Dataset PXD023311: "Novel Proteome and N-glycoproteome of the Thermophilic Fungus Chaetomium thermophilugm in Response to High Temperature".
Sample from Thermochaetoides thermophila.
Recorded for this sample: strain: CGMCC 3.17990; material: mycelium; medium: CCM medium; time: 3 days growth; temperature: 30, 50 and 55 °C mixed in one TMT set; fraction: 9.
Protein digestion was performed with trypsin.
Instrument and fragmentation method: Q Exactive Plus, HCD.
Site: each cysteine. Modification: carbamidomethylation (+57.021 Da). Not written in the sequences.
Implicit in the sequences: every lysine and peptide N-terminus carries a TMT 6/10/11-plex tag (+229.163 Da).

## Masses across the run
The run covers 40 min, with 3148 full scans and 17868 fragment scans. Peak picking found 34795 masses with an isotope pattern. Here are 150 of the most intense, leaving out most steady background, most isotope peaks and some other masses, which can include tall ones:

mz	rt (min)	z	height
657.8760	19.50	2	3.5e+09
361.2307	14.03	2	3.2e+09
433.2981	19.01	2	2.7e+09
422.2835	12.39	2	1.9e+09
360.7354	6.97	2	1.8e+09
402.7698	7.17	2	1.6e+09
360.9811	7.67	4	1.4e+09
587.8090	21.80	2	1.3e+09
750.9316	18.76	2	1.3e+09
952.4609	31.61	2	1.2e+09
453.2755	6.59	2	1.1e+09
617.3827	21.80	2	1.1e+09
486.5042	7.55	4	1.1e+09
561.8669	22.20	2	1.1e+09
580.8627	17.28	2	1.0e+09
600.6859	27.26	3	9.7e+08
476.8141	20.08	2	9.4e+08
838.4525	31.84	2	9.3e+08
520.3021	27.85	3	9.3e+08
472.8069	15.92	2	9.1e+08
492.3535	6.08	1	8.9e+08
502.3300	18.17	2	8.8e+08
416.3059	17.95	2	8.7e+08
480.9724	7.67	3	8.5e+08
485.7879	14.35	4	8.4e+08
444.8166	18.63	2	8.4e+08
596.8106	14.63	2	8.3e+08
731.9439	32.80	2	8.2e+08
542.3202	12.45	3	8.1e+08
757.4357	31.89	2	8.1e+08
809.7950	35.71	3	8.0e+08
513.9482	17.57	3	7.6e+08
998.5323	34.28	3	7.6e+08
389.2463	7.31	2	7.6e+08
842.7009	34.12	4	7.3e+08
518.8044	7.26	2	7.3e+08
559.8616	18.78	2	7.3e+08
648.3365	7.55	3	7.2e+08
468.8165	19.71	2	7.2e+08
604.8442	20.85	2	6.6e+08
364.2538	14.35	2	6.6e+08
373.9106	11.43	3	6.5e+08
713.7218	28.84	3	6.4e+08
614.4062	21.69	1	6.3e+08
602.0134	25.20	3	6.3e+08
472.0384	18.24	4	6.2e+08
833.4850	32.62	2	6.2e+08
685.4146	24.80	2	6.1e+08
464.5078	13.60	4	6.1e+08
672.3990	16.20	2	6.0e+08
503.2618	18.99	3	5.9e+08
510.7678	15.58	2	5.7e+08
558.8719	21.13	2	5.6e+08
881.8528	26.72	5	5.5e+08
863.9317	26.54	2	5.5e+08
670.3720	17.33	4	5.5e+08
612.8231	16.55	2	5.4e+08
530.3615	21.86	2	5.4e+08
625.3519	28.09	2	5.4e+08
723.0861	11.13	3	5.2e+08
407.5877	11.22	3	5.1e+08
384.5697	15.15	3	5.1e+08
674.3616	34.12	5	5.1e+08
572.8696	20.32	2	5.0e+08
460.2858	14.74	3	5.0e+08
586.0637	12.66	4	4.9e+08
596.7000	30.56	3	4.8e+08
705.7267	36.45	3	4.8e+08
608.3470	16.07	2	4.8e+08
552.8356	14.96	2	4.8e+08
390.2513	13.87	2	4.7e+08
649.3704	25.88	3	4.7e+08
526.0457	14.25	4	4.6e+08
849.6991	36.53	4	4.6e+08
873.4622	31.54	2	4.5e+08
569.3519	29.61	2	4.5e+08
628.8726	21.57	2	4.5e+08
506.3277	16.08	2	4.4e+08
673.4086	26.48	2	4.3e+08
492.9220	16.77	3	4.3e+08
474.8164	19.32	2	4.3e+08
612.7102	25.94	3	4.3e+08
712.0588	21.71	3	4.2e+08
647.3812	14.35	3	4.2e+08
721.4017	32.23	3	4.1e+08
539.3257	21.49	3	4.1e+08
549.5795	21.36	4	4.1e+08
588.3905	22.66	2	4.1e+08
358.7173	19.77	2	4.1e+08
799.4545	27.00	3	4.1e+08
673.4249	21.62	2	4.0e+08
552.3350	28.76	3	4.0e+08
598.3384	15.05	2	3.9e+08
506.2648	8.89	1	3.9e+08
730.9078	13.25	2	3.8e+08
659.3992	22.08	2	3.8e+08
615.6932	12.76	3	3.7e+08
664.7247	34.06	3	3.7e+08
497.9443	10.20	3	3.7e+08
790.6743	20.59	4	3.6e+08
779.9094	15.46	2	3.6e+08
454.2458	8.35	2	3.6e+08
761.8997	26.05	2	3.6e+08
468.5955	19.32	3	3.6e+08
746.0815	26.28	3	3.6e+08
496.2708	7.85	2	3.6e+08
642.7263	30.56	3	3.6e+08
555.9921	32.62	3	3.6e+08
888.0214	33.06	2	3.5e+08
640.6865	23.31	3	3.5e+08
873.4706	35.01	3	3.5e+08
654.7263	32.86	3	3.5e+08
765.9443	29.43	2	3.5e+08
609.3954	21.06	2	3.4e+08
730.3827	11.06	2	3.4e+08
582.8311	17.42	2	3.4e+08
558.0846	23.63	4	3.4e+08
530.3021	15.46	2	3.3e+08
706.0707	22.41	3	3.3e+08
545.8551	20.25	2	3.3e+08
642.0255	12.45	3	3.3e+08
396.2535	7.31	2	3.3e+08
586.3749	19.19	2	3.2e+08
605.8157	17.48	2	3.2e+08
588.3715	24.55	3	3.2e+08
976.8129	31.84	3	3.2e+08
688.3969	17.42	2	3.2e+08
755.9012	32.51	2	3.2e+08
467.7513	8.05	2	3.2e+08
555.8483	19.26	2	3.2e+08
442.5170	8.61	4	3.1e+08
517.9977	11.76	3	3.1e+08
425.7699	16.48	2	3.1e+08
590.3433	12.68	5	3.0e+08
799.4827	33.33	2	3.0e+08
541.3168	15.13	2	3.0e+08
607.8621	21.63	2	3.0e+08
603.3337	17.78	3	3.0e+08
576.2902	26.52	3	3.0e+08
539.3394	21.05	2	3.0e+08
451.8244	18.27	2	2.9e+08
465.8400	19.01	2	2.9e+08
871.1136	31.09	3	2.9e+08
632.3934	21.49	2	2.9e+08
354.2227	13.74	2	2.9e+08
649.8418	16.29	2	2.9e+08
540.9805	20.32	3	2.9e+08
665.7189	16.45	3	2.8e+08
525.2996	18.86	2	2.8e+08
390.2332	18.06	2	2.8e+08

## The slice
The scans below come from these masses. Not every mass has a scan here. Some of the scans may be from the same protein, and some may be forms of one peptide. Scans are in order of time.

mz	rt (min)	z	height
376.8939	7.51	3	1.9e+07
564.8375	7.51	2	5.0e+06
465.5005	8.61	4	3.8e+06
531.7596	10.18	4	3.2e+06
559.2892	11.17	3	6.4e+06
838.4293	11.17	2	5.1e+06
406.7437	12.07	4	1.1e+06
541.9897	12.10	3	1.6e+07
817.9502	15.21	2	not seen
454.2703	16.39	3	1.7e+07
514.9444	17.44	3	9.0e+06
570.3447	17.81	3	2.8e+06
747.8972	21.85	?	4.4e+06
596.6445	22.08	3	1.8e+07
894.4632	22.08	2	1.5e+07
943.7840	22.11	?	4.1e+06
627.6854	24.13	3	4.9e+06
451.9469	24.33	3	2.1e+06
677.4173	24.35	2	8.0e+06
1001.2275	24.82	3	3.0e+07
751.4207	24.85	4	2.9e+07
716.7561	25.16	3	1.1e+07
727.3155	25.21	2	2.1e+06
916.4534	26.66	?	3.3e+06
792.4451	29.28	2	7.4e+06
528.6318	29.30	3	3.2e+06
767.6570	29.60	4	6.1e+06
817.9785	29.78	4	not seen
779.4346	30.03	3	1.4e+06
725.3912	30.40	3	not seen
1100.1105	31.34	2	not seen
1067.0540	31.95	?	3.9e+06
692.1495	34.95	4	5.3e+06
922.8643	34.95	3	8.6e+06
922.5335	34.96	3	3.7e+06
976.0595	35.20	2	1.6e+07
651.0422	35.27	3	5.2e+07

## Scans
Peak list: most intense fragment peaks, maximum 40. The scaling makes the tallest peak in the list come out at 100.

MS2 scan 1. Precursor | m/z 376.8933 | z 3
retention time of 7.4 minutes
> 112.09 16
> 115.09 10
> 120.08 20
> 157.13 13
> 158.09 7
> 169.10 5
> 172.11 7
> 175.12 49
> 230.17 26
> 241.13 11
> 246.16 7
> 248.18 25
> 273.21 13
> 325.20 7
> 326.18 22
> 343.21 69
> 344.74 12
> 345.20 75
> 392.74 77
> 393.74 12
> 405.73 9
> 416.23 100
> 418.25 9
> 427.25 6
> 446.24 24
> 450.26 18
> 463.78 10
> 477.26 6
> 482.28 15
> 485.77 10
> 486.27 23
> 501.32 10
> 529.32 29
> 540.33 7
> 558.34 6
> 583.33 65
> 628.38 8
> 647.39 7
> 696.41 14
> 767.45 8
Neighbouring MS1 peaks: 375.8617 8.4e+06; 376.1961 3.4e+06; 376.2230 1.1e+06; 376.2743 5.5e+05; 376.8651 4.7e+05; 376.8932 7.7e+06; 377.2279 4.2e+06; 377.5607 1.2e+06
Sequence: N[Deamidated]AITRPAR [confident]
Marked peaks: 112.09 (imm(R-NH3)) | 158.09 (y(1)-NH3) | 169.10 (internal-PA) | 172.11 (y(3)²⁺) | 175.12 (y(1)) | 230.17 (tag ion) | 246.16 (y(2)) | 325.20 (y(3)-H2O) | 326.18 (y(3)-NH3) | 343.21 (y(3)) | 345.20 (b(1)) | 392.74 (y(7)²⁺) | 393.74 (b(5)²⁺) | 416.23 (b(2)) | 482.28 (y(4)-NH3) | 501.32 (a(3)) | 529.32 (b(3)) | 583.33 (y(5)-NH3) | 696.41 (y(6)-NH3) | 767.45 (y(7)-NH3)

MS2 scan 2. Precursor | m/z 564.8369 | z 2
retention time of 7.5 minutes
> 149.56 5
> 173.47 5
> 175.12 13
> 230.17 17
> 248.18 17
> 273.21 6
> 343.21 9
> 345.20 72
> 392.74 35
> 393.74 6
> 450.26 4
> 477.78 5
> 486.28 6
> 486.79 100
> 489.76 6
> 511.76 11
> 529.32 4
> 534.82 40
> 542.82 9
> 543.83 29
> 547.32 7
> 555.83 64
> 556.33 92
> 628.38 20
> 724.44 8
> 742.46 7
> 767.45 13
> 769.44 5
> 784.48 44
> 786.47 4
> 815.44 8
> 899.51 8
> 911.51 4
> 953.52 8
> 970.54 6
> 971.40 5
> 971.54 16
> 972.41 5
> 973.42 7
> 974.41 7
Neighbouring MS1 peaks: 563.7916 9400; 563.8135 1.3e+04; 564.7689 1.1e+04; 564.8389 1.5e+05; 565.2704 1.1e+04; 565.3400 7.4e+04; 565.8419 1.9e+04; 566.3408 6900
Same neutral mass as scan 1, at another charge and at about the same time. Recurring here: that scan's b(1), b(3), b(5)²⁺, y(1), y(3) and y(7)²⁺.
Sequence: N[Deamidated]AITRPAR [probable]
Marked peaks: 175.12 (y(1)) | 230.17 (tag ion) | 343.21 (y(3)) | 345.20 (b(1)) | 392.74 (y(7)²⁺) | 393.74 (b(5)²⁺) | 477.78 (b(7)²⁺) | 529.32 (b(3)) | 555.83 (parent-H2O²⁺) | 556.33 (parent-NH3²⁺) | 767.45 (y(7)-NH3) | 769.44 (b(5)-NH3) | 784.48 (y(7)) | 786.47 (b(5))

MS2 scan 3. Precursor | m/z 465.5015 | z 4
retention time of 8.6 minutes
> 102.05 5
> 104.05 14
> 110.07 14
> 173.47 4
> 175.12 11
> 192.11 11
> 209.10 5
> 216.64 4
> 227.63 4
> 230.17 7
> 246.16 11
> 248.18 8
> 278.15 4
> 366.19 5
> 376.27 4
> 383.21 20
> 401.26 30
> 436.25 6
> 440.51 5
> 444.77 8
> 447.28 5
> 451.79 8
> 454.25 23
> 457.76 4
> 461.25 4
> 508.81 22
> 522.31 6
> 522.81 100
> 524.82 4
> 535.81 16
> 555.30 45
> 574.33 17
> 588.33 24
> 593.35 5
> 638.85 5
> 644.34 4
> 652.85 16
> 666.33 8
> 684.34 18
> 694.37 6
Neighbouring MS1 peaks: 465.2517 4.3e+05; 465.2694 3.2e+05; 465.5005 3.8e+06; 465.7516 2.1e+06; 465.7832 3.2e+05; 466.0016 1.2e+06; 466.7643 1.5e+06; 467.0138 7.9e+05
Sequence: KVDENMETAHAR [confident]
Marked peaks: 102.05 (imm(E)) | 104.05 (imm(M)) | 110.07 (imm(H)) | 175.12 (y(1)) | 192.11 (y(3)²⁺) | 209.10 (internal-AH) | 227.63 (y(4)²⁺) | 230.17 (tag ion) | 246.16 (y(2)) | 278.15 (y(5)²⁺) | 366.19 (y(3)-NH3) | 383.21 (y(3)) | 401.26 (b(3)²⁺) | 454.25 (y(4)) | 461.25 (parent-NH3⁴⁺) | 522.81 (b(5)²⁺) | 555.30 (y(5)) | 588.33 (b(6)²⁺) | 644.34 (b(7)-NH3²⁺) | 652.85 (b(7)²⁺) | 666.33 (y(6)-H2O) | 684.34 (y(6)) | 694.37 (b(8)-H2O²⁺)

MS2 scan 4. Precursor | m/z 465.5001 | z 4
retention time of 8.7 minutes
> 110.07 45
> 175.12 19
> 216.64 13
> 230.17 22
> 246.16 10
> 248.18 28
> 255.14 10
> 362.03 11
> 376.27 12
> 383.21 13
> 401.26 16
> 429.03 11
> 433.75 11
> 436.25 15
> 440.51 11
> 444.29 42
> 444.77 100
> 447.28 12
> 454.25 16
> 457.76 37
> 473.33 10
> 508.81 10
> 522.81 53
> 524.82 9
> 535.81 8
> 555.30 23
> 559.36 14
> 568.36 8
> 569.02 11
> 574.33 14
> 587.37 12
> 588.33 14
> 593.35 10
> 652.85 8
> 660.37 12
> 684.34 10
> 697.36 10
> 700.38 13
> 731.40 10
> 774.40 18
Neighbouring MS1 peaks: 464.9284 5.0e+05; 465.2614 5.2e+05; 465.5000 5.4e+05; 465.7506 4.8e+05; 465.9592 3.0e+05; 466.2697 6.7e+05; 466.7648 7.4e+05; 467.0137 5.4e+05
Same precursor as scan 3 and at about the same time. Shared peaks include that scan's b(6)²⁺, b(7)²⁺, y(1), y(2), y(3), y(4), y(5) and y(6).
Sequence: KVDENMETAHAR [confident]
Marked peaks: 110.07 (imm(H)) | 175.12 (y(1)) | 230.17 (tag ion) | 246.16 (y(2)) | 383.21 (y(3)) | 401.26 (b(3)²⁺) | 454.25 (y(4)) | 522.81 (b(5)²⁺) | 555.30 (y(5)) | 588.33 (b(6)²⁺) | 652.85 (b(7)²⁺) | 684.34 (y(6))

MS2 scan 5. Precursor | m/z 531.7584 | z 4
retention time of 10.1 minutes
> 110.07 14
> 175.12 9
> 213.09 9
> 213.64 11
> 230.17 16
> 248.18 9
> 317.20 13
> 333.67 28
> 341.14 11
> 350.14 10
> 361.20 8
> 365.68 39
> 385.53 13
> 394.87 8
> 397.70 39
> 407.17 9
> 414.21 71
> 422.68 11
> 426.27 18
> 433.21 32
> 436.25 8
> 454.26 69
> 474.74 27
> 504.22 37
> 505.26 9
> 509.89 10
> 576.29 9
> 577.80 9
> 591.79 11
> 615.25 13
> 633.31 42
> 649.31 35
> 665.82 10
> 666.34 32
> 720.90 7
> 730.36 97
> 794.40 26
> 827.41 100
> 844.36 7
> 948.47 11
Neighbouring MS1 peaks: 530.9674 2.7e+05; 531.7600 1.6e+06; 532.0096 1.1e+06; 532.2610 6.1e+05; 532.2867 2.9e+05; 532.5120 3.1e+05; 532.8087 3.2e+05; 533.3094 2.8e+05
Sequence: SHPDQPGPHDPPGAGSWR [confident]
Marked peaks: 110.07 (imm(H)) | 175.12 (y(1)) | 213.09 (internal-PD) | 230.17 (tag ion) | 317.20 (b(1)) | 333.67 (b(4)²⁺) | 341.14 (internal-PDQ) | 350.14 (internal-HPD) | 361.20 (y(2)) | 365.68 (y(7)²⁺) | 394.87 (b(9)³⁺) | 397.70 (b(5)²⁺) | 407.17 (internal-GPHD) | 414.21 (y(8)²⁺) | 426.27 (a(2)) | 433.21 (b(10)³⁺) | 436.25 (b(2)-H2O) | 454.26 (b(2)) | 474.74 (b(7)²⁺) | 504.22 (internal-PGPHD) | 576.29 (y(5)) | 591.79 (b(9)²⁺) | 633.31 (y(6)) | 649.31 (b(10)²⁺) | 665.82 (y(13)²⁺) | 666.34 (b(4)) | 730.36 (y(7)) | 794.40 (b(5)) | 827.41 (y(8)) | 948.47 (b(7))

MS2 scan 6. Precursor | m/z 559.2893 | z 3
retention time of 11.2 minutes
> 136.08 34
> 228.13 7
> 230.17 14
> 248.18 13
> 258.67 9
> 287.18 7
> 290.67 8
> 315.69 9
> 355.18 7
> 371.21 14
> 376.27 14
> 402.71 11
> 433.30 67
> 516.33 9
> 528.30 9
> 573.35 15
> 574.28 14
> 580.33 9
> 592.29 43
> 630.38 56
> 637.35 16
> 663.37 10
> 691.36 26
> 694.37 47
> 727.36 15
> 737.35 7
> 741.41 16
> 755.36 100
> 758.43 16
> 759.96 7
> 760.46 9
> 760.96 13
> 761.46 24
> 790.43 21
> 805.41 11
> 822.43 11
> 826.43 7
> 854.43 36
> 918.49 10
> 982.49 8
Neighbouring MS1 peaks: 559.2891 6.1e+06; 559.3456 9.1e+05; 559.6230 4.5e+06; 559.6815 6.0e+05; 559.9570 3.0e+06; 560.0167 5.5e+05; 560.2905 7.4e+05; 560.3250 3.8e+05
Sequence: M[Oxidation]GGTYVQGGM[Oxidation]GK [confident]
Marked peaks: 136.08 (imm(Y)) | 228.13 (internal-VQ) | 230.17 (tag ion) | 258.67 (y(3)-CH4SO²⁺) | 290.67 (y(3)²⁺) | 376.27 (y(1)) | 433.30 (y(2)) | 516.33 (y(3)-CH4SO) | 528.30 (b(4)-CH4SO) | 573.35 (y(4)-CH4SO) | 574.28 (b(4)-H2O) | 580.33 (y(3)) | 592.29 (b(4)) | 630.38 (y(5)-CH4SO) | 637.35 (y(4)) | 691.36 (b(5)-CH4SO) | 694.37 (y(5)) | 727.36 (a(5)) | 737.35 (b(5)-H2O) | 755.36 (b(5)) | 758.43 (y(6)-CH4SO) | 790.43 (b(6)-CH4SO) | 805.41 (y(6)-NH3) | 822.43 (y(6)) | 826.43 (a(6)) | 854.43 (b(6)) | 918.49 (b(7)-CH4SO) | 982.49 (b(7))

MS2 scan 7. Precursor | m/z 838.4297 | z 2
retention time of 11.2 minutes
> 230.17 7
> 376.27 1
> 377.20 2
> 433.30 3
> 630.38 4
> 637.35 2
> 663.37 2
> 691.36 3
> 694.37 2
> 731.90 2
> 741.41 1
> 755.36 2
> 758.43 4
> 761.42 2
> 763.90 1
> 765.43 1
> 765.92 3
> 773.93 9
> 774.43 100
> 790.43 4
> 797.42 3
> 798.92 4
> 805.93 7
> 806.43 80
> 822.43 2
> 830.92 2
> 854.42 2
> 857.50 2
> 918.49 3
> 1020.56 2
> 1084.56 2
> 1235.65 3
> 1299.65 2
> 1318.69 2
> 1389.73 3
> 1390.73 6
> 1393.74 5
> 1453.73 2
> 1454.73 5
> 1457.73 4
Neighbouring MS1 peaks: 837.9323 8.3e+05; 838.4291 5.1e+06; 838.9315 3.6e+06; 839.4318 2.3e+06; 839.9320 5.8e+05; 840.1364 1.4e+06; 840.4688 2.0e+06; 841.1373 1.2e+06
The same neutral mass as scan 6, in a different charge state and at about the same time. Recurring here: scan 6's b(5), b(6), y(1), y(2), y(4), y(5) and y(6).
Sequence: M[Oxidation]GGTYVQGGM[Oxidation]GK [probable]
Marked peaks: 230.17 (tag ion) | 376.27 (y(1)) | 377.20 (b(1)) | 433.30 (y(2)) | 630.38 (y(5)-CH4SO) | 637.35 (y(4)) | 691.36 (b(5)-CH4SO) | 694.37 (y(5)) | 755.36 (b(5)) | 758.43 (y(6)-CH4SO) | 790.43 (b(6)-CH4SO) | 806.43 (parent-CH4SO²⁺) | 822.43 (y(6)) | 854.42 (b(6)) | 857.50 (y(7)-CH4SO) | 918.49 (b(7)-CH4SO) | 1020.56 (y(8)-CH4SO) | 1084.56 (y(8)) | 1235.65 (y(11)-CH4SO) | 1299.65 (y(11))

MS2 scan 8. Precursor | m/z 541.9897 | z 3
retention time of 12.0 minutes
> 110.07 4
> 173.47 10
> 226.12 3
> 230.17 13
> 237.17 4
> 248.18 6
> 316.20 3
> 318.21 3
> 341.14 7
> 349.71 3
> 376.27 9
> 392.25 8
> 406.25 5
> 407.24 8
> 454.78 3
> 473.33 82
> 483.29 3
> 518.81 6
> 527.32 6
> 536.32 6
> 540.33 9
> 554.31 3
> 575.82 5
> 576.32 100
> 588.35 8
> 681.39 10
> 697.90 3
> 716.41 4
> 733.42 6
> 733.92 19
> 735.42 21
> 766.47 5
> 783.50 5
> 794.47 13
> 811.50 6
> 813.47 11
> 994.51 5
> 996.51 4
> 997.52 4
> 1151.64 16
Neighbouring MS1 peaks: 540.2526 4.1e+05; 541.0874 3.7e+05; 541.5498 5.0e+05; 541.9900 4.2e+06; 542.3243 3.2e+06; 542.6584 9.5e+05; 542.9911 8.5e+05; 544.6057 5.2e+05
Sequence: NRPTLPQDPK [confident]
Marked peaks: 226.12 (internal-PQ) | 230.17 (tag ion) | 237.17 (y(2)²⁺) | 341.14 (internal-PQD) | 349.71 (b(4)²⁺) | 376.27 (y(1)) | 406.25 (b(5)²⁺) | 407.24 (y(5)²⁺) | 454.78 (b(6)²⁺) | 473.33 (y(2)) | 483.29 (b(2)-NH3) | 518.81 (b(7)²⁺) | 536.32 (parent-NH3³⁺) | 554.31 (y(8)-NH3²⁺) | 576.32 (b(8)²⁺) | 588.35 (y(3)) | 681.39 (b(4)-NH3) | 716.41 (y(4)) | 783.50 (a(5)) | 794.47 (b(5)-NH3) | 811.50 (b(5)) | 813.47 (y(5)) | 1151.64 (b(8))

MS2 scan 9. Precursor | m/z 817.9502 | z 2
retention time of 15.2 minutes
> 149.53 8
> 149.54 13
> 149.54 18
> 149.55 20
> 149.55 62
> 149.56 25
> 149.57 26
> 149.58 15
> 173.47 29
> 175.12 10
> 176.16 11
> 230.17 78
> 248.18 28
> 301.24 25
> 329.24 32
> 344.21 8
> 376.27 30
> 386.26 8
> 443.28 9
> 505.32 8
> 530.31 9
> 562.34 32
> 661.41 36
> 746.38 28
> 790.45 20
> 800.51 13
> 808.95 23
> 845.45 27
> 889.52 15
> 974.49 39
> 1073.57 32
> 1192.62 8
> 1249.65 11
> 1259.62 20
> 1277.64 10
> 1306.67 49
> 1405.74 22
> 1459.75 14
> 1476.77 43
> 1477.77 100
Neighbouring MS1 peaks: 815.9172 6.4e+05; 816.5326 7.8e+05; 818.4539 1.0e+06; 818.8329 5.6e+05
Sequence: VGGSSEVEVGEK [confident]
Marked peaks: 230.17 (tag ion) | 301.24 (a(1)) | 329.24 (b(1)) | 376.27 (y(1)) | 386.26 (b(2)) | 443.28 (b(3)) | 505.32 (y(2)) | 530.31 (b(4)) | 562.34 (y(3)) | 661.41 (y(4)) | 746.38 (b(6)) | 790.45 (y(5)) | 808.95 (parent-H2O²⁺) | 845.45 (b(7)) | 889.52 (y(6)) | 974.49 (b(8)) | 1073.57 (b(9)) | 1192.62 (y(9)) | 1249.65 (y(10)) | 1259.62 (b(11)) | 1306.67 (y(11))

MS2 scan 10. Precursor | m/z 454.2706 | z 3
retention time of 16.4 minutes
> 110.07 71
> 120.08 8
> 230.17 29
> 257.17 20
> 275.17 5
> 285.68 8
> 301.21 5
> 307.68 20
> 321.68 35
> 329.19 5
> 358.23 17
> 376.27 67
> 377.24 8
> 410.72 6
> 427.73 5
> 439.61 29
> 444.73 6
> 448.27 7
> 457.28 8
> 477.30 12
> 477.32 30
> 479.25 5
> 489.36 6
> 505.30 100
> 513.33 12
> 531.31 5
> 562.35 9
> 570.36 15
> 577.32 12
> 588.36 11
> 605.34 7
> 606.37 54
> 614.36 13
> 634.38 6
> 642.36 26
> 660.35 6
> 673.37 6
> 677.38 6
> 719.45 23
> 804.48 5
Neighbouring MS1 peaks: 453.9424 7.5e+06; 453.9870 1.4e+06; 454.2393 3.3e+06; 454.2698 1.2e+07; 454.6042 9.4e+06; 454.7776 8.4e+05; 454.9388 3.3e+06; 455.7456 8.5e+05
Sequence: AGFHLETK [confident]
Marked peaks: 110.07 (imm(H)) | 120.08 (imm(F)) | 230.17 (tag ion) | 301.21 (b(1)) | 321.68 (b(4)²⁺) | 358.23 (b(2)) | 376.27 (y(1)) | 448.27 (parent-H2O³⁺) | 477.30 (a(3)) | 477.32 (y(2)) | 505.30 (b(3)) | 588.36 (y(3)-H2O) | 606.37 (y(3)) | 614.36 (a(4)) | 642.36 (b(4)) | 719.45 (y(4))

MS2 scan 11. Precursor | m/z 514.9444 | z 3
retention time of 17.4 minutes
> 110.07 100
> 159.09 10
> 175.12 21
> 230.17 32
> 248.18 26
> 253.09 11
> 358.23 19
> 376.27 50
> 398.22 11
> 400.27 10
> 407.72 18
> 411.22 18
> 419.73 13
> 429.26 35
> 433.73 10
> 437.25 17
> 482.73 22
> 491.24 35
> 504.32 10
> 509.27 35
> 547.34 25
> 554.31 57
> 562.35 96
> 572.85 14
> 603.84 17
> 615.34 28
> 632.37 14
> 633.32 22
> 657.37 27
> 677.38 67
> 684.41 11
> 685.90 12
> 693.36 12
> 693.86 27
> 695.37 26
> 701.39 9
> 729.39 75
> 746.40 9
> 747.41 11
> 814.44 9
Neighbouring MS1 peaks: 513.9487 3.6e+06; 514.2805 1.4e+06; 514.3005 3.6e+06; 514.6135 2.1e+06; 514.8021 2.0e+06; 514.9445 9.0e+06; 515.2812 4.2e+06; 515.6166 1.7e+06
Sequence: QAWNHDWK [confident]
Marked peaks: 110.07 (imm(H)) | 159.09 (imm(W)) | 230.17 (tag ion) | 253.09 (internal-HD) | 358.23 (b(1)) | 376.27 (y(1)) | 407.72 (y(4)²⁺) | 429.26 (b(2)) | 433.73 (b(5)²⁺) | 482.73 (b(6)-NH3²⁺) | 491.24 (b(6)²⁺) | 509.27 (parent-NH3³⁺) | 562.35 (y(2)) | 615.34 (b(3)) | 677.38 (y(3)) | 701.39 (a(4)) | 729.39 (b(4)) | 814.44 (y(4))

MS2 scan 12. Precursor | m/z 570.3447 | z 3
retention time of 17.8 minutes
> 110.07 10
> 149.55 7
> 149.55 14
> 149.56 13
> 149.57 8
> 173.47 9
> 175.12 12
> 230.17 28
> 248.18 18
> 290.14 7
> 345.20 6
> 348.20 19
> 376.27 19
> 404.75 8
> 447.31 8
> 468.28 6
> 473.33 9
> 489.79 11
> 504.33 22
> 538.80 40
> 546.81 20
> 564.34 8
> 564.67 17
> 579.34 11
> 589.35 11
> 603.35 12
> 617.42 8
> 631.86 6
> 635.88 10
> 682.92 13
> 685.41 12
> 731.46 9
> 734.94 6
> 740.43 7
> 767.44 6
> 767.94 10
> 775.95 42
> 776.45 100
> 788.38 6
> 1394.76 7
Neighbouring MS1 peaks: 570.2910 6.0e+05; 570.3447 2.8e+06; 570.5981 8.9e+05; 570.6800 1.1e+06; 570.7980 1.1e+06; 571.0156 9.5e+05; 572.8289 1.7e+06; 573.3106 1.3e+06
Sequence: DKFENLGAK [confident]
Marked peaks: 230.17 (tag ion) | 345.20 (b(1)) | 376.27 (y(1)) | 447.31 (y(2)) | 489.79 (b(4)²⁺) | 504.33 (y(3)) | 546.81 (b(5)²⁺) | 564.34 (parent-H2O³⁺) | 564.67 (parent-NH3³⁺) | 603.35 (b(6)²⁺) | 617.42 (y(4)) | 631.86 (b(7)²⁺) | 682.92 (y(8)²⁺) | 731.46 (y(5))

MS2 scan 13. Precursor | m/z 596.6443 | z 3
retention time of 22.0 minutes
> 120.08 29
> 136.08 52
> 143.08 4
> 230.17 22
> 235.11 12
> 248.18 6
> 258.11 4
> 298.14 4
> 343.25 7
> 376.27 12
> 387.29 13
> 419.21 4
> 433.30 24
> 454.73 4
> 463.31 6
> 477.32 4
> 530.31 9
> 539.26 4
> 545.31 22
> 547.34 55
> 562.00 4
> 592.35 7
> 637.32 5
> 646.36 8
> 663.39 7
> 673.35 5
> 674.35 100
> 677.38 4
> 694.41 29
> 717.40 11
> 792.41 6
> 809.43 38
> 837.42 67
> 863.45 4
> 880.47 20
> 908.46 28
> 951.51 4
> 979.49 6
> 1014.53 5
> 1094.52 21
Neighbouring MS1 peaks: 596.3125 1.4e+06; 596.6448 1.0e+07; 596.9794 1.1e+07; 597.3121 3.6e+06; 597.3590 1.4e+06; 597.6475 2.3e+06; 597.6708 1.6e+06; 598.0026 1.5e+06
Sequence: unassigned

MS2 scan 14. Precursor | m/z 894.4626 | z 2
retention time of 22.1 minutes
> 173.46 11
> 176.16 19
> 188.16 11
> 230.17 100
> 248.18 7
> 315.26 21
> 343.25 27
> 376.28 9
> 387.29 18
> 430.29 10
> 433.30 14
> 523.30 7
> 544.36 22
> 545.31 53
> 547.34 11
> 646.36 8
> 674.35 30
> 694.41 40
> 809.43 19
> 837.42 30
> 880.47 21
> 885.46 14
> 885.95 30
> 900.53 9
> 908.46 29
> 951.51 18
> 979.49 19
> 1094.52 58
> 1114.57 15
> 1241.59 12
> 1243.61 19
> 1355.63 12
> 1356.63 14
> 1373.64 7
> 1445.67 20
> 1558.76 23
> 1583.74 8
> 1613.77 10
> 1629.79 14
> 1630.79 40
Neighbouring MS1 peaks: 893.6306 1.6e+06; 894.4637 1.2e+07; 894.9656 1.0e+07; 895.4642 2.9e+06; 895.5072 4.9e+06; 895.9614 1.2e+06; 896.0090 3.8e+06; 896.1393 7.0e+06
Sequence: not identified

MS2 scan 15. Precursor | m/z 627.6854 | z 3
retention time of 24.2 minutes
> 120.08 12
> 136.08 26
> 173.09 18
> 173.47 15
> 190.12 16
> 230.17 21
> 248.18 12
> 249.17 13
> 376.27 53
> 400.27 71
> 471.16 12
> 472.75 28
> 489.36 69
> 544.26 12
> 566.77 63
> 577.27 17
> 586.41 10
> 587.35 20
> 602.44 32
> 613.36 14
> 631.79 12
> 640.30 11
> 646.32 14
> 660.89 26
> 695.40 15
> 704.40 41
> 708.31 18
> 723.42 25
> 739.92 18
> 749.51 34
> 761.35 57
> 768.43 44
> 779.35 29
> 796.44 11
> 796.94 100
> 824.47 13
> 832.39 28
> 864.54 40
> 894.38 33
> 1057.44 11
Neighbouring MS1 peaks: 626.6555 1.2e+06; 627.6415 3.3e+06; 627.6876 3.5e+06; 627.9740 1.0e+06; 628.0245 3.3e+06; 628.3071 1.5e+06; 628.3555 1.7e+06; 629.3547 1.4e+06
Sequence: none found
Seems to contain ions of: AVPPETYDAMCELR/3 at m/z 627.64, with 400.27 (b(2)) | 577.27 (y(4)) | 708.31 (y(5)) | 723.42 (b(5)) | 779.35 (y(6)) | 824.47 (b(6)) | 894.38 (y(7)) | 1057.44 (y(8))

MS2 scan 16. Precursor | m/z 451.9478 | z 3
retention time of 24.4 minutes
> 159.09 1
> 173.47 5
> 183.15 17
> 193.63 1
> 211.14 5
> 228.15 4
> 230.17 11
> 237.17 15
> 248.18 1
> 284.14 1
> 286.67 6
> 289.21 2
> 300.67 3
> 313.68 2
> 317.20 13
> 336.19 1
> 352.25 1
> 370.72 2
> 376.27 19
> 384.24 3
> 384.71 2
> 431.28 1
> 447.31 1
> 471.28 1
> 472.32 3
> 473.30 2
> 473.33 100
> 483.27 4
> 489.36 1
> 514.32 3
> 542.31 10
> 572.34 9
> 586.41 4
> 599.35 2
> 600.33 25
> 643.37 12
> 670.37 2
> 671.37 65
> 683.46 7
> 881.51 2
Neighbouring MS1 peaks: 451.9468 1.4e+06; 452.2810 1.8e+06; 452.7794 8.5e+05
Sequence: SPWAPLPK [confident]
Marked peaks: 159.09 (imm(W)) | 183.15 (internal-PL-CO) | 211.14 (internal-PL) | 230.17 (tag ion) | 237.17 (y(2)²⁺) | 284.14 (internal-PW) | 289.21 (a(1)) | 317.20 (b(1)) | 376.27 (y(1)) | 473.33 (y(2)) | 572.34 (a(3)) | 586.41 (y(3)) | 600.33 (b(3)) | 643.37 (a(4)) | 671.37 (b(4)) | 683.46 (y(4)) | 881.51 (b(6))

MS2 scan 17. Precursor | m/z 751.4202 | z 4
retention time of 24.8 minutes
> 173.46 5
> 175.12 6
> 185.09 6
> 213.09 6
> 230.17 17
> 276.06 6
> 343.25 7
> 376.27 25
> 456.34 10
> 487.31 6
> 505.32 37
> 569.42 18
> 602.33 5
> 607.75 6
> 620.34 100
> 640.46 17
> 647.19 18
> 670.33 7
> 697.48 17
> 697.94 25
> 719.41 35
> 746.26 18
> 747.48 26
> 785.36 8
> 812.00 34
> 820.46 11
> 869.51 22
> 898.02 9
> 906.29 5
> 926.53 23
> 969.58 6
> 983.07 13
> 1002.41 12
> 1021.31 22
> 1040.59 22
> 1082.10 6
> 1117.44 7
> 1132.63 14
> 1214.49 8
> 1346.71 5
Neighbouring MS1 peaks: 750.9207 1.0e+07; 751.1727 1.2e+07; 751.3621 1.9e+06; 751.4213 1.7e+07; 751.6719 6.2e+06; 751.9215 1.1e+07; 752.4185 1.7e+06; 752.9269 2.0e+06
Sequence: ILIAGPNEKVEN[Deamidated]GGLDTTVDEK via the M+2 peak [probable]
Marked peaks: 230.17 (tag ion) | 343.25 (b(1)) | 376.27 (y(1)) | 456.34 (b(2)) | 487.31 (y(2)-H2O) | 505.32 (y(2)) | 569.42 (b(3)) | 602.33 (y(3)-H2O) | 620.34 (y(3)) | 640.46 (b(4)) | 697.48 (b(5)) | 697.94 (b(9)²⁺) | 719.41 (y(4)) | 747.48 (b(10)²⁺) | 812.00 (b(11)²⁺) | 820.46 (y(5)) | 869.51 (b(12)²⁺) | 898.02 (b(13)²⁺) | 926.53 (b(14)²⁺) | 983.07 (b(15)²⁺) | 1040.59 (b(16)²⁺) | 1082.10 (b(17)-H2O²⁺) | 1132.63 (b(18)-H2O²⁺)

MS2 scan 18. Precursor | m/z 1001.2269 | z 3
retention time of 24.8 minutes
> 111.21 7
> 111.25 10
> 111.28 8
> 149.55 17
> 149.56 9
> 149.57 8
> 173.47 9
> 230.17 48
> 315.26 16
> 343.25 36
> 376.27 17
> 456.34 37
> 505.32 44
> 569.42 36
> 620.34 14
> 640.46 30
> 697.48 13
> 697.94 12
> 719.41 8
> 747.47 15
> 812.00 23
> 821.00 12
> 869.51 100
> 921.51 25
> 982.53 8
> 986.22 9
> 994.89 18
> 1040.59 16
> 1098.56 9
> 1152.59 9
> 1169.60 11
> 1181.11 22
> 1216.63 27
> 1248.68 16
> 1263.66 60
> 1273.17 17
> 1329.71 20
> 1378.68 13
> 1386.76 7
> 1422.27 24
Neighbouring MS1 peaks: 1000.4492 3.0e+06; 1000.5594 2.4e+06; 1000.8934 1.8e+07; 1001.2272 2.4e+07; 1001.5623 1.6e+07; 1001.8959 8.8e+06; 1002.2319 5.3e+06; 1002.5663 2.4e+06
Sequence: ILIAGPNEKVEN[Deamidated]GGLDTTVDEK via the M+1 peak [probable]
Marked peaks: 230.17 (tag ion) | 315.26 (a(1)) | 343.25 (b(1)) | 376.27 (y(1)) | 456.34 (b(2)) | 505.32 (y(2)) | 569.42 (b(3)) | 620.34 (y(3)) | 640.46 (b(4)) | 697.48 (b(5)) | 697.94 (b(9)²⁺) | 719.41 (y(4)) | 747.47 (b(10)²⁺) | 812.00 (b(11)²⁺) | 869.51 (b(12)²⁺) | 921.51 (y(6)) | 982.53 (y(14)²⁺) | 994.89 (parent-H2O³⁺) | 1040.59 (b(16)²⁺) | 1152.59 (y(17)²⁺) | 1181.11 (y(18)²⁺) | 1216.63 (y(19)²⁺) | 1248.68 (b(20)²⁺) | 1263.66 (y(10)) | 1273.17 (y(20)²⁺) | 1329.71 (y(21)²⁺) | 1378.68 (y(11))

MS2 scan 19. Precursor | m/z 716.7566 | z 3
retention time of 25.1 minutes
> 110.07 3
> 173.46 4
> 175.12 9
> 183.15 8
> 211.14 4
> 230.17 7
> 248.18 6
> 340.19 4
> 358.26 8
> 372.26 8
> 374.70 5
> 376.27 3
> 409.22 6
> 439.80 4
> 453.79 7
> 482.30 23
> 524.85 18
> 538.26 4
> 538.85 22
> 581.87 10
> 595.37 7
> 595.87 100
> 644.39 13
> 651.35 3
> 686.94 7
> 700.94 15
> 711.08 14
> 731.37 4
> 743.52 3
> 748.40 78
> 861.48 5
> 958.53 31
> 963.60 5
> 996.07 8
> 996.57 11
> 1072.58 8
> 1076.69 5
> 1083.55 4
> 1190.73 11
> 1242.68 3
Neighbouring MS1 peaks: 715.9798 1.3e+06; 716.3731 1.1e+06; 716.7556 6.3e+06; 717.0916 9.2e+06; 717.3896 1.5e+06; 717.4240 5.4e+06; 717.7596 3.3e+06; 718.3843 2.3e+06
Sequence: KGVYGLNPIPIEYAR [confident]
Marked peaks: 175.12 (y(1)) | 183.15 (internal-PI-CO) | 211.14 (internal-PI) | 230.17 (tag ion) | 340.19 (internal-PIE) | 372.26 (b(3)²⁺) | 374.70 (y(6)²⁺) | 409.22 (y(3)) | 453.79 (b(4)²⁺) | 482.30 (b(5)²⁺) | 538.26 (y(4)) | 538.85 (b(6)²⁺) | 595.87 (b(7)²⁺) | 644.39 (b(8)²⁺) | 651.35 (y(5)) | 700.94 (b(9)²⁺) | 711.08 (parent-NH3³⁺) | 731.37 (y(6)-NH3) | 743.52 (b(3)) | 748.40 (y(6)) | 861.48 (y(7)) | 958.53 (y(8)) | 963.60 (b(5)) | 1072.58 (y(9)) | 1076.69 (b(6)) | 1190.73 (b(7)) | 1242.68 (y(11))

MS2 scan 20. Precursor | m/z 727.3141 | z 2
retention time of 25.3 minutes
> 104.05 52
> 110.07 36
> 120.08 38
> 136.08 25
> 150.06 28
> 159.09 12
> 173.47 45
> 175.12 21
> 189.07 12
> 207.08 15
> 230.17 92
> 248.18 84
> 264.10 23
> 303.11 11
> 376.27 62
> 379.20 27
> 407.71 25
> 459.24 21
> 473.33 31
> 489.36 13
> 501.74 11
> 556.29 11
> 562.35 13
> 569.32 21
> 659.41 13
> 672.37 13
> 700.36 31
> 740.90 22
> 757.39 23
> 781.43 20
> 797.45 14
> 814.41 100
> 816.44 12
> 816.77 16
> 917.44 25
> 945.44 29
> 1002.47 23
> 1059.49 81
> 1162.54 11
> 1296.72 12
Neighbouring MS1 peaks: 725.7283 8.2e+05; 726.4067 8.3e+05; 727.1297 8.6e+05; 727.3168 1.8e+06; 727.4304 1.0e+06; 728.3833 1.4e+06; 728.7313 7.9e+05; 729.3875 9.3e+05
Sequence: GPAGGMGGMGGMGGM [confident]
Marked peaks: 104.05 (imm(M)) | 150.06 (y(1)) | 189.07 (y(2)-H2O) | 207.08 (y(2)) | 230.17 (tag ion) | 264.10 (y(3)) | 303.11 (internal-GGMG) | 569.32 (b(5)) | 672.37 (a(6)) | 700.36 (b(6)) | 757.39 (b(7)) | 814.41 (b(8)) | 945.44 (b(9)) | 1002.47 (b(10)) | 1059.49 (b(11))

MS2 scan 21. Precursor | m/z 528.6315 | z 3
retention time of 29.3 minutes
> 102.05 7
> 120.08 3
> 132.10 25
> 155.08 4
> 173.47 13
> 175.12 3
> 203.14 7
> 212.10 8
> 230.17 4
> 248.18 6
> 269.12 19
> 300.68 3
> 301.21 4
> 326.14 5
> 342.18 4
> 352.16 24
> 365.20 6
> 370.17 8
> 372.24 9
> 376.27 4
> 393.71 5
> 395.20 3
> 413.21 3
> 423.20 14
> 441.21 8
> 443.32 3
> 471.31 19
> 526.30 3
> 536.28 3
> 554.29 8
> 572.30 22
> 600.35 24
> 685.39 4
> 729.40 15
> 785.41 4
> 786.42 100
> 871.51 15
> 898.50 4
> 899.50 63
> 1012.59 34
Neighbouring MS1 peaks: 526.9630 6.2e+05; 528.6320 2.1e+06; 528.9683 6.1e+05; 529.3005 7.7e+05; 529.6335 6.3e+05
Sequence: AAVEEGILPGGGTAL [confident]
Marked peaks: 102.05 (imm(E)) | 132.10 (y(1)) | 155.08 (internal-PG) | 203.14 (y(2)) | 212.10 (internal-PGG) | 230.17 (tag ion) | 269.12 (internal-PGGG) | 301.21 (b(1)) | 370.17 (internal-PGGGT) | 372.24 (b(2)) | 441.21 (internal-PGGGTA) | 443.32 (a(3)) | 471.31 (b(3)) | 554.29 (y(7)-H2O) | 572.30 (y(7)) | 600.35 (b(4)) | 685.39 (y(8)) | 729.40 (b(5)) | 786.42 (b(6)) | 871.51 (a(7)) | 899.50 (b(7)) | 1012.59 (b(8))

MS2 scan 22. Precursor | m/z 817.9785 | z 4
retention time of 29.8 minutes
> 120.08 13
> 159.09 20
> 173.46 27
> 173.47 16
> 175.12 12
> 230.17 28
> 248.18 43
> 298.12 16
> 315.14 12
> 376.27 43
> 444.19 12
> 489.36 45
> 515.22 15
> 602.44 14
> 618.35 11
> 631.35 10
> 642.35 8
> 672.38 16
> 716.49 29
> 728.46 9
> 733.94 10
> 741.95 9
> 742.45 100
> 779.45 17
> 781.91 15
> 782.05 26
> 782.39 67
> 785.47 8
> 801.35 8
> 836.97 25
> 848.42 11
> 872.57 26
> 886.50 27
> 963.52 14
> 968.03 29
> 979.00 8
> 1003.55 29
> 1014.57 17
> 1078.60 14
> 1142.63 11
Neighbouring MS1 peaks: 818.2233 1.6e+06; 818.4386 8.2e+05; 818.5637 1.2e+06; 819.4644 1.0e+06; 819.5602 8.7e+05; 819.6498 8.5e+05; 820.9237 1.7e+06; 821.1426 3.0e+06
Sequence: ASVNALNNLKPANFDQQLGVNIIK [probable]
Marked peaks: 120.08 (imm(F)) | 230.17 (tag ion) | 376.27 (y(1)) | 489.36 (y(2)) | 602.44 (y(3)) | 672.38 (b(5)) | 716.49 (y(4)) | 733.94 (b(10)-NH3²⁺) | 742.45 (b(10)²⁺) | 785.47 (b(6)) | 872.57 (y(6)) | 1014.57 (b(15)²⁺) | 1078.60 (b(16)²⁺) | 1142.63 (b(17)²⁺)

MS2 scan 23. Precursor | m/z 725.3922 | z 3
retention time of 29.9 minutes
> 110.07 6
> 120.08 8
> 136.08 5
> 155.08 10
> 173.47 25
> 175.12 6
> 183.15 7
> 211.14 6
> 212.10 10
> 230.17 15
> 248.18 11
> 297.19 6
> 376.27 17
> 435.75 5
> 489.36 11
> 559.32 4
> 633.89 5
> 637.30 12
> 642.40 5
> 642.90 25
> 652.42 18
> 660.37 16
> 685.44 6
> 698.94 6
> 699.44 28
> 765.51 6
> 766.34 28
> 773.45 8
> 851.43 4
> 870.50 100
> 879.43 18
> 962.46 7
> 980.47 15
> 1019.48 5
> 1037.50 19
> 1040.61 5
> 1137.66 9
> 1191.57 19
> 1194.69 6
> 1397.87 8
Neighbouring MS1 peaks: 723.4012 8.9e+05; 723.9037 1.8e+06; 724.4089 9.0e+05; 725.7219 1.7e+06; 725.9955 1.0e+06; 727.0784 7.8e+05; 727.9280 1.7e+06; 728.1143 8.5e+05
Sequence: YEDELTGPGLPLTAEALR [probable]
Marked peaks: 136.08 (imm(Y)) | 155.08 (internal-GP) | 175.12 (y(1)) | 183.15 (internal-LP-CO) | 211.14 (internal-LP) | 212.10 (internal-GPG) | 230.17 (tag ion) | 435.75 (y(8)²⁺) | 559.32 (y(5)) | 637.30 (b(3)) | 660.37 (y(6)) | 766.34 (b(4)) | 773.45 (y(7)) | 851.43 (a(5)) | 870.50 (y(8)) | 879.43 (b(5)) | 962.46 (b(6)-H2O) | 980.47 (b(6)) | 1019.48 (b(7)-H2O) | 1037.50 (b(7)) | 1040.61 (y(10)) | 1137.66 (y(11)) | 1191.57 (b(9)) | 1194.69 (y(12))

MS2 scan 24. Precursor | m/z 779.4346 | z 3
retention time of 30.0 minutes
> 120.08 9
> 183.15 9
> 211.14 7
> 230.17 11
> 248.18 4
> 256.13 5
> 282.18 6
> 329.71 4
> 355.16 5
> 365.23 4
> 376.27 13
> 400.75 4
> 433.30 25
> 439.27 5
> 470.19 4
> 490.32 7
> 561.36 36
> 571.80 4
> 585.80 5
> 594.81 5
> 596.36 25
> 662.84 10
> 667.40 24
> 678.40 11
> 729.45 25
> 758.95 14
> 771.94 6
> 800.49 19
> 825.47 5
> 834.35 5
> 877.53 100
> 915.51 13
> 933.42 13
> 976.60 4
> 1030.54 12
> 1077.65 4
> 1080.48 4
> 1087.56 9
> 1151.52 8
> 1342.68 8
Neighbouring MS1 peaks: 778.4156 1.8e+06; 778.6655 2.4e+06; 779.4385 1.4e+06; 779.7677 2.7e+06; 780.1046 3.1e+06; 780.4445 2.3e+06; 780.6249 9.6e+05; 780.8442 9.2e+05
Sequence: LFAPAADDGTATVPLAYGK [confident]
Marked peaks: 120.08 (imm(F)) | 183.15 (internal-PL-CO) | 211.14 (internal-PL) | 230.17 (tag ion) | 282.18 (internal-PLA) | 355.16 (internal-PAAD) | 376.27 (y(1)) | 433.30 (y(2)) | 439.27 (y(6)²⁺) | 470.19 (internal-PAADD) | 490.32 (b(2)) | 561.36 (b(3)) | 596.36 (y(3)) | 667.40 (y(4)) | 729.45 (b(5)) | 800.49 (b(6)) | 877.53 (y(6)) | 915.51 (b(7)) | 976.60 (y(7)) | 1030.54 (b(8)) | 1077.65 (y(8)) | 1087.56 (b(9)) | 1342.68 (b(12)-H2O)

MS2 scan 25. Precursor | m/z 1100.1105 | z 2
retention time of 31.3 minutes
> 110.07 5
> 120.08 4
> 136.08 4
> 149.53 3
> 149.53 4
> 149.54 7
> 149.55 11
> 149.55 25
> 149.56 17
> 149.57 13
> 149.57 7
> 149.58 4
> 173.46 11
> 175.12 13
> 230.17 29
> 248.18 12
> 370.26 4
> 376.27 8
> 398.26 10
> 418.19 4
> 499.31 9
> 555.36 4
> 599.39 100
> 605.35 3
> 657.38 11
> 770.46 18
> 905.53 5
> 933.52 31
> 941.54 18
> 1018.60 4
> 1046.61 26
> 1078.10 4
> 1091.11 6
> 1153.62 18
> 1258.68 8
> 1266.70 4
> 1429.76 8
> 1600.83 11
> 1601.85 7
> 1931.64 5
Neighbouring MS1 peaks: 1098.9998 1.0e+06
Sequence: PATGTLYLPDINDPTLIR [confident]
Marked peaks: 136.08 (imm(Y)) | 175.12 (y(1)) | 230.17 (tag ion) | 370.26 (a(2)) | 398.26 (b(2)) | 499.31 (b(3)) | 599.39 (y(5)) | 657.38 (b(5)) | 770.46 (b(6)) | 905.53 (a(7)) | 933.52 (b(7)) | 941.54 (y(8)) | 1046.61 (b(8)) | 1091.11 (parent-H2O²⁺) | 1153.62 (y(10)) | 1258.68 (b(10)) | 1266.70 (y(11)) | 1429.76 (y(12)) | 1600.83 (b(13))

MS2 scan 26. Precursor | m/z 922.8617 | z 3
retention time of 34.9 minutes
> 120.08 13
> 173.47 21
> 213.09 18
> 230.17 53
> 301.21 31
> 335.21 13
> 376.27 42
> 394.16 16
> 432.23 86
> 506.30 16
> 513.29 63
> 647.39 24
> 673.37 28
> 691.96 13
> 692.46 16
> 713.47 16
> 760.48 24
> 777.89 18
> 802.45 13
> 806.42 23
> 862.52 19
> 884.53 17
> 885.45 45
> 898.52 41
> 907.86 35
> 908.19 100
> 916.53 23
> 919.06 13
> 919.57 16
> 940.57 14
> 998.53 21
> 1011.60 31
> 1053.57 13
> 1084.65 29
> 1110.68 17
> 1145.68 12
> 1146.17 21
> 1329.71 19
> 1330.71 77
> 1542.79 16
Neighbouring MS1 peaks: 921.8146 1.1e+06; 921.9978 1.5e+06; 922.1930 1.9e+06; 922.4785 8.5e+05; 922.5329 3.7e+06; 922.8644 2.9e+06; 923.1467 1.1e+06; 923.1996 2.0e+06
Sequence: LQLADQIVATLGNDPQVIEAAK via the M+1 peak [likely] or LQLADQIVATLGN[Deamidated]DPQVIEAAK [unlikely]
Marked peaks, assuming the first: 230.17 (tag ion) | 376.27 (y(1)) | 647.39 (y(4)) | 760.48 (y(5)) | 898.52 (b(6)) | 916.53 (parent-H2O³⁺) | 1011.60 (b(7)) | 1084.65 (y(8)) | 1110.68 (b(8))

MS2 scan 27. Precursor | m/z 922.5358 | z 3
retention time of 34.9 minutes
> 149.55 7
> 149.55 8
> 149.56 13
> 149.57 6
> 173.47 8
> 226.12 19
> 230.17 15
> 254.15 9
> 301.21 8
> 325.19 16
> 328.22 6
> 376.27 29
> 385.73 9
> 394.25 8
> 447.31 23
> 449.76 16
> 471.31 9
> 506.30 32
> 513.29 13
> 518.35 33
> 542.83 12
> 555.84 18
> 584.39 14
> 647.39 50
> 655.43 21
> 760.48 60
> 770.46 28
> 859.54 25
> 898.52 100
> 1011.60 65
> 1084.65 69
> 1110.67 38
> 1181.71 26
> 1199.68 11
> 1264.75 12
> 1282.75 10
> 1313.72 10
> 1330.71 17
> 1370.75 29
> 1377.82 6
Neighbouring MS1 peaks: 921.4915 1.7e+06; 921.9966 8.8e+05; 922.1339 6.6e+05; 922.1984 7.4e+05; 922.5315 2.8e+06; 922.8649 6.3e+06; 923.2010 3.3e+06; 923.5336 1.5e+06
Sequence: LQLADQIVATLGNDPQVIEAAK [probable]
Marked peaks: 226.12 (internal-PQ) | 230.17 (tag ion) | 325.19 (internal-PQV) | 376.27 (y(1)) | 447.31 (y(2)) | 471.31 (b(2)) | 518.35 (y(3)) | 542.83 (y(8)²⁺) | 584.39 (b(3)) | 647.39 (y(4)) | 655.43 (b(4)) | 760.48 (y(5)) | 770.46 (b(5)) | 859.54 (y(6)) | 898.52 (b(6)) | 1011.60 (b(7)) | 1084.65 (y(8)) | 1110.67 (b(8)) | 1181.71 (b(9)) | 1199.68 (y(9)) | 1264.75 (b(10)-H2O) | 1282.75 (b(10)) | 1313.72 (y(10)) | 1370.75 (y(11)) | 1377.82 (b(11)-H2O)

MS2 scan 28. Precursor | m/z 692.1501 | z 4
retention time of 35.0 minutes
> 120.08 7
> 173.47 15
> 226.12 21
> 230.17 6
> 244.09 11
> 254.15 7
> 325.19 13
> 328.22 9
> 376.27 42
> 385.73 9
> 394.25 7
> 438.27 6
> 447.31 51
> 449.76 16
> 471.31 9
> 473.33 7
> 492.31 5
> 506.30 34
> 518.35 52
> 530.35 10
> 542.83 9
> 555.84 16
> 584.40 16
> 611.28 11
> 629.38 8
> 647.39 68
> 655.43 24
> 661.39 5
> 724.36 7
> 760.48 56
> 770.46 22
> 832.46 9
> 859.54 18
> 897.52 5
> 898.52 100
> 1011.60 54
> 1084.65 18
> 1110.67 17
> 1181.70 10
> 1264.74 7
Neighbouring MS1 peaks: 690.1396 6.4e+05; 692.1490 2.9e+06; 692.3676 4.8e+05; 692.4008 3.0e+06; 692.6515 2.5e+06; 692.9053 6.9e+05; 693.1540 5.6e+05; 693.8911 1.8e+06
Same neutral mass as scan 27, in a different charge state and at about the same time. Shared peaks include scan 27's y(1), y(2), y(3), y(4), y(5), y(6), y(8) and y(8)²⁺.
Sequence: LQLADQIVATLGNDPQVIEAAK [confident]
Marked peaks: 226.12 (internal-PQ) | 230.17 (tag ion) | 244.09 (internal-DQ) | 325.19 (internal-PQV) | 376.27 (y(1)) | 438.27 (internal-PQVI) | 447.31 (y(2)) | 471.31 (b(2)) | 518.35 (y(3)) | 542.83 (y(8)²⁺) | 584.40 (b(3)) | 629.38 (y(4)-H2O) | 647.39 (y(4)) | 655.43 (b(4)) | 760.48 (y(5)) | 770.46 (b(5)) | 859.54 (y(6)) | 898.52 (b(6)) | 1011.60 (b(7)) | 1084.65 (y(8)) | 1110.67 (b(8)) | 1181.70 (b(9)) | 1264.74 (b(10)-H2O)

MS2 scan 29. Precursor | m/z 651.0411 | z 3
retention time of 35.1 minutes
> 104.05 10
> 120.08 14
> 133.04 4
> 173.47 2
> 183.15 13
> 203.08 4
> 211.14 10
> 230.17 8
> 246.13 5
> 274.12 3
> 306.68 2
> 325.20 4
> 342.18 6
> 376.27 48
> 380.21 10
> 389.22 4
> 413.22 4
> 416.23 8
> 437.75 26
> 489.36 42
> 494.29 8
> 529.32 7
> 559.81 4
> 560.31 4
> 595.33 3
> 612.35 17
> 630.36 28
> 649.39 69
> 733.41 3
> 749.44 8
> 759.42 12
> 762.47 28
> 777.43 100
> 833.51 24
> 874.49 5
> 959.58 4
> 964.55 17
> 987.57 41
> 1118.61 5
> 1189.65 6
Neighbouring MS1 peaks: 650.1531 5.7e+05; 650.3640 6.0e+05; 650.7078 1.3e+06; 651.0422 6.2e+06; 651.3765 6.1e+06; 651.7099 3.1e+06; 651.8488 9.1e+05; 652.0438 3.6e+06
Sequence: ADITFPIMALCLK [confident]
Marked peaks: 104.05 (imm(M)) | 120.08 (imm(F)) | 133.04 (imm(C(cam))) | 183.15 (internal-PI-CO) | 203.08 (internal-MA) | 211.14 (internal-PI) | 230.17 (tag ion) | 246.13 (internal-LC-CO) | 274.12 (internal-LC) | 325.20 (y(3)²⁺) | 342.18 (internal-PIM) | 376.27 (y(1)) | 413.22 (internal-PIMA) | 416.23 (b(2)) | 489.36 (y(2)) | 529.32 (b(3)) | 612.35 (b(4)-H2O) | 630.36 (b(4)) | 649.39 (y(3)) | 749.44 (a(5)) | 759.42 (b(5)-H2O) | 762.47 (y(4)) | 777.43 (b(5)) | 833.51 (y(5)) | 874.49 (b(6)) | 959.58 (a(7)) | 964.55 (y(6)) | 987.57 (b(7)) | 1118.61 (b(8)) | 1189.65 (b(9))

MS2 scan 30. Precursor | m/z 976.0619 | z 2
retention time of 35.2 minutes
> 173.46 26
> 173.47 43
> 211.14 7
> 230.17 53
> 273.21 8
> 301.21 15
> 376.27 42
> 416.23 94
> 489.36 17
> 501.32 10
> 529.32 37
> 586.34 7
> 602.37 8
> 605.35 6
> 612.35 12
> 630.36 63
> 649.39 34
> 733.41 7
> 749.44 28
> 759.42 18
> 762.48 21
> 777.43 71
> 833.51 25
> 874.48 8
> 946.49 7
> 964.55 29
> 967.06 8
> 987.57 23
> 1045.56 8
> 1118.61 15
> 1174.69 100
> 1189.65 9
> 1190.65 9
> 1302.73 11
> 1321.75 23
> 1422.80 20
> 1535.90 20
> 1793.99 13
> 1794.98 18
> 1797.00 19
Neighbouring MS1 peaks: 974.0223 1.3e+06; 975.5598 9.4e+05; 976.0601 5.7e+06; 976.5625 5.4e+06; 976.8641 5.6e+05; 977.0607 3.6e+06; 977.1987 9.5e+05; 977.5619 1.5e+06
Same neutral mass as scan 29, in a different charge state and at about the same time. The peaks in common include scan 29's b(8), b(9), y(1), y(2), y(3), y(4), y(5) and y(6).
Sequence: ADITFPIMALCLK [confident]
Marked peaks: 211.14 (internal-PI) | 230.17 (tag ion) | 273.21 (a(1)) | 301.21 (b(1)) | 376.27 (y(1)) | 416.23 (b(2)) | 489.36 (y(2)) | 501.32 (a(3)) | 529.32 (b(3)) | 602.37 (a(4)) | 612.35 (b(4)-H2O) | 630.36 (b(4)) | 649.39 (y(3)) | 749.44 (a(5)) | 759.42 (b(5)-H2O) | 762.48 (y(4)) | 777.43 (b(5)) | 833.51 (y(5)) | 874.48 (b(6)) | 964.55 (y(6)) | 967.06 (parent-H2O²⁺) | 987.57 (b(7)) | 1118.61 (b(8)) | 1174.69 (y(8)) | 1189.65 (b(9)) | 1190.65 (b(9) 13C) | 1302.73 (b(10)) | 1321.75 (y(9)) | 1422.80 (y(10)) | 1535.90 (y(11))

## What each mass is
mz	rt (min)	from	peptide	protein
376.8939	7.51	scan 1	N[Deamidated]AITRPAR	Mitochondrial heat shock protein 60-like protein (G0RYB3)
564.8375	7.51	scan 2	N[Deamidated]AITRPAR	Mitochondrial heat shock protein 60-like protein (G0RYB3)
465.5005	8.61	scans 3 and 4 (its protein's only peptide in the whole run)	KVDENMETAHAR	Glutamate--cysteine ligase (G0SDN3) (rests on one peptide)
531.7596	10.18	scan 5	SHPDQPGPHDPPGAGSWR	Uncharacterized protein (G0S3Y5)
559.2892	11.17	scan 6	M[Oxidation]GGTYVQGGM[Oxidation]GK	L-arabinitol 4-dehydrogenase (G0SHY8)
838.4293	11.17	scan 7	M[Oxidation]GGTYVQGGM[Oxidation]GK	L-arabinitol 4-dehydrogenase (G0SHY8)
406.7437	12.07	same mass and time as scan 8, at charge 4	NRPTLPQDPK	Uncharacterized protein (G0S3Y5)
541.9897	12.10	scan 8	NRPTLPQDPK	Uncharacterized protein (G0S3Y5)
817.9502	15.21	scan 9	VGGSSEVEVGEK	Mitochondrial heat shock protein 60-like protein (G0RYB3)
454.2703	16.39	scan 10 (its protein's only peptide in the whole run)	AGFHLETK	Saccharopine dehydrogenase NADP binding domain-containing protein (G0S6A9) (rests on one peptide)
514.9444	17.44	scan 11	QAWNHDWK	Large ribosomal subunit protein mL40 (G0S4K0)
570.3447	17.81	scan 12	DKFENLGAK	Mitochondrial heat shock protein 60-like protein (G0RYB3)
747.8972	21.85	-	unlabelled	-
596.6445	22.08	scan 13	unlabelled	-
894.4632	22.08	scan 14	unlabelled	-
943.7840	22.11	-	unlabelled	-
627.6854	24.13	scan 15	unlabelled	-
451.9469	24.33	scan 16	SPWAPLPK	Uncharacterized protein (G0S3Y5)
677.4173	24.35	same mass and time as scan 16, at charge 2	SPWAPLPK	Uncharacterized protein (G0S3Y5)
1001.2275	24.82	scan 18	ILIAGPNEKVEN[Deamidated]GGLDTTVDEK via the M+1 peak	L-arabinitol 4-dehydrogenase (G0SHY8)
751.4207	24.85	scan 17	ILIAGPNEKVEN[Deamidated]GGLDTTVDEK via the M+2 peak	L-arabinitol 4-dehydrogenase (G0SHY8)
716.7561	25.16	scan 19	KGVYGLNPIPIEYAR	Large ribosomal subunit protein mL40 (G0S4K0)
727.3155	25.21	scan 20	GPAGGMGGMGGMGGM	Mitochondrial heat shock protein 60-like protein (G0RYB3)
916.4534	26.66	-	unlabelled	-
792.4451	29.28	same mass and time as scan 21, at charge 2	AAVEEGILPGGGTAL	Mitochondrial heat shock protein 60-like protein (G0RYB3)
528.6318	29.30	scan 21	AAVEEGILPGGGTAL	Mitochondrial heat shock protein 60-like protein (G0RYB3)
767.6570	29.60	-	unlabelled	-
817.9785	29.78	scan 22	ASVNALNNLKPANFDQQLGVNIIK	Mitochondrial heat shock protein 60-like protein (G0RYB3)
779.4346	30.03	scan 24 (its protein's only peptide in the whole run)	LFAPAADDGTATVPLAYGK	NUP82 (rests on one peptide)
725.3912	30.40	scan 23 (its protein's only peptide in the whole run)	YEDELTGPGLPLTAEALR	Uncharacterized protein (G0SGZ9) (rests on one peptide)
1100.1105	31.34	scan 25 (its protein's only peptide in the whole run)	PATGTLYLPDINDPTLIR	Glycerol-3-phosphate O-acyltransferase-like protein (G0SA73) (rests on one peptide)
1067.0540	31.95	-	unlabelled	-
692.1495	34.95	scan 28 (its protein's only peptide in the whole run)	LQLADQIVATLGNDPQVIEAAK	Circumsporozoite protein (G0S2N3) (rests on one peptide)
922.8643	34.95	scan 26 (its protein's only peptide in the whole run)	LQLADQIVATLGNDPQVIEAAK via the M+1 peak (uncertain)	Circumsporozoite protein (G0S2N3) (rests on one peptide)
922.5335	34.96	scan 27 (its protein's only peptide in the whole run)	LQLADQIVATLGNDPQVIEAAK	Circumsporozoite protein (G0S2N3) (rests on one peptide)
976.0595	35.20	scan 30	ADITFPIMALCLK	L-arabinitol 4-dehydrogenase (G0SHY8)
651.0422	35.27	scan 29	ADITFPIMALCLK	L-arabinitol 4-dehydrogenase (G0SHY8)

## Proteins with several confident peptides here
- Scans 1, 2, 9, 12, 20, 21 and 22: 6 peptides of Mitochondrial heat shock protein 60-like protein (CTHT_0006080, G0RYB3, Chaetomium thermophilum). These scans cover residues 90-98, 408-419, 432-446, 449-480 and 560-574 of its 575 residues.
- Scans 5, 8 and 16: 3 peptides of Uncharacterized protein (CTHT_0039320, G0S3Y5, Chaetomium thermophilum). These scans cover residues 222-231, 348-355 and 435-452 of its 1262 residues.
- Scans 6, 7, 17, 18, 29 and 30: 3 peptides of L-arabinitol 4-dehydrogenase (CTHT_0073860, G0SHY8, Chaetomium thermophilum). These scans cover residues 267-291 and 348-369 of its 383 residues.
- Scans 11 and 19: 2 peptides of Large ribosomal subunit protein mL40 (CTHT_0031280, G0S4K0, Chaetomium thermophilum). These scans cover residues 160-174 and 183-190 of its 191 residues.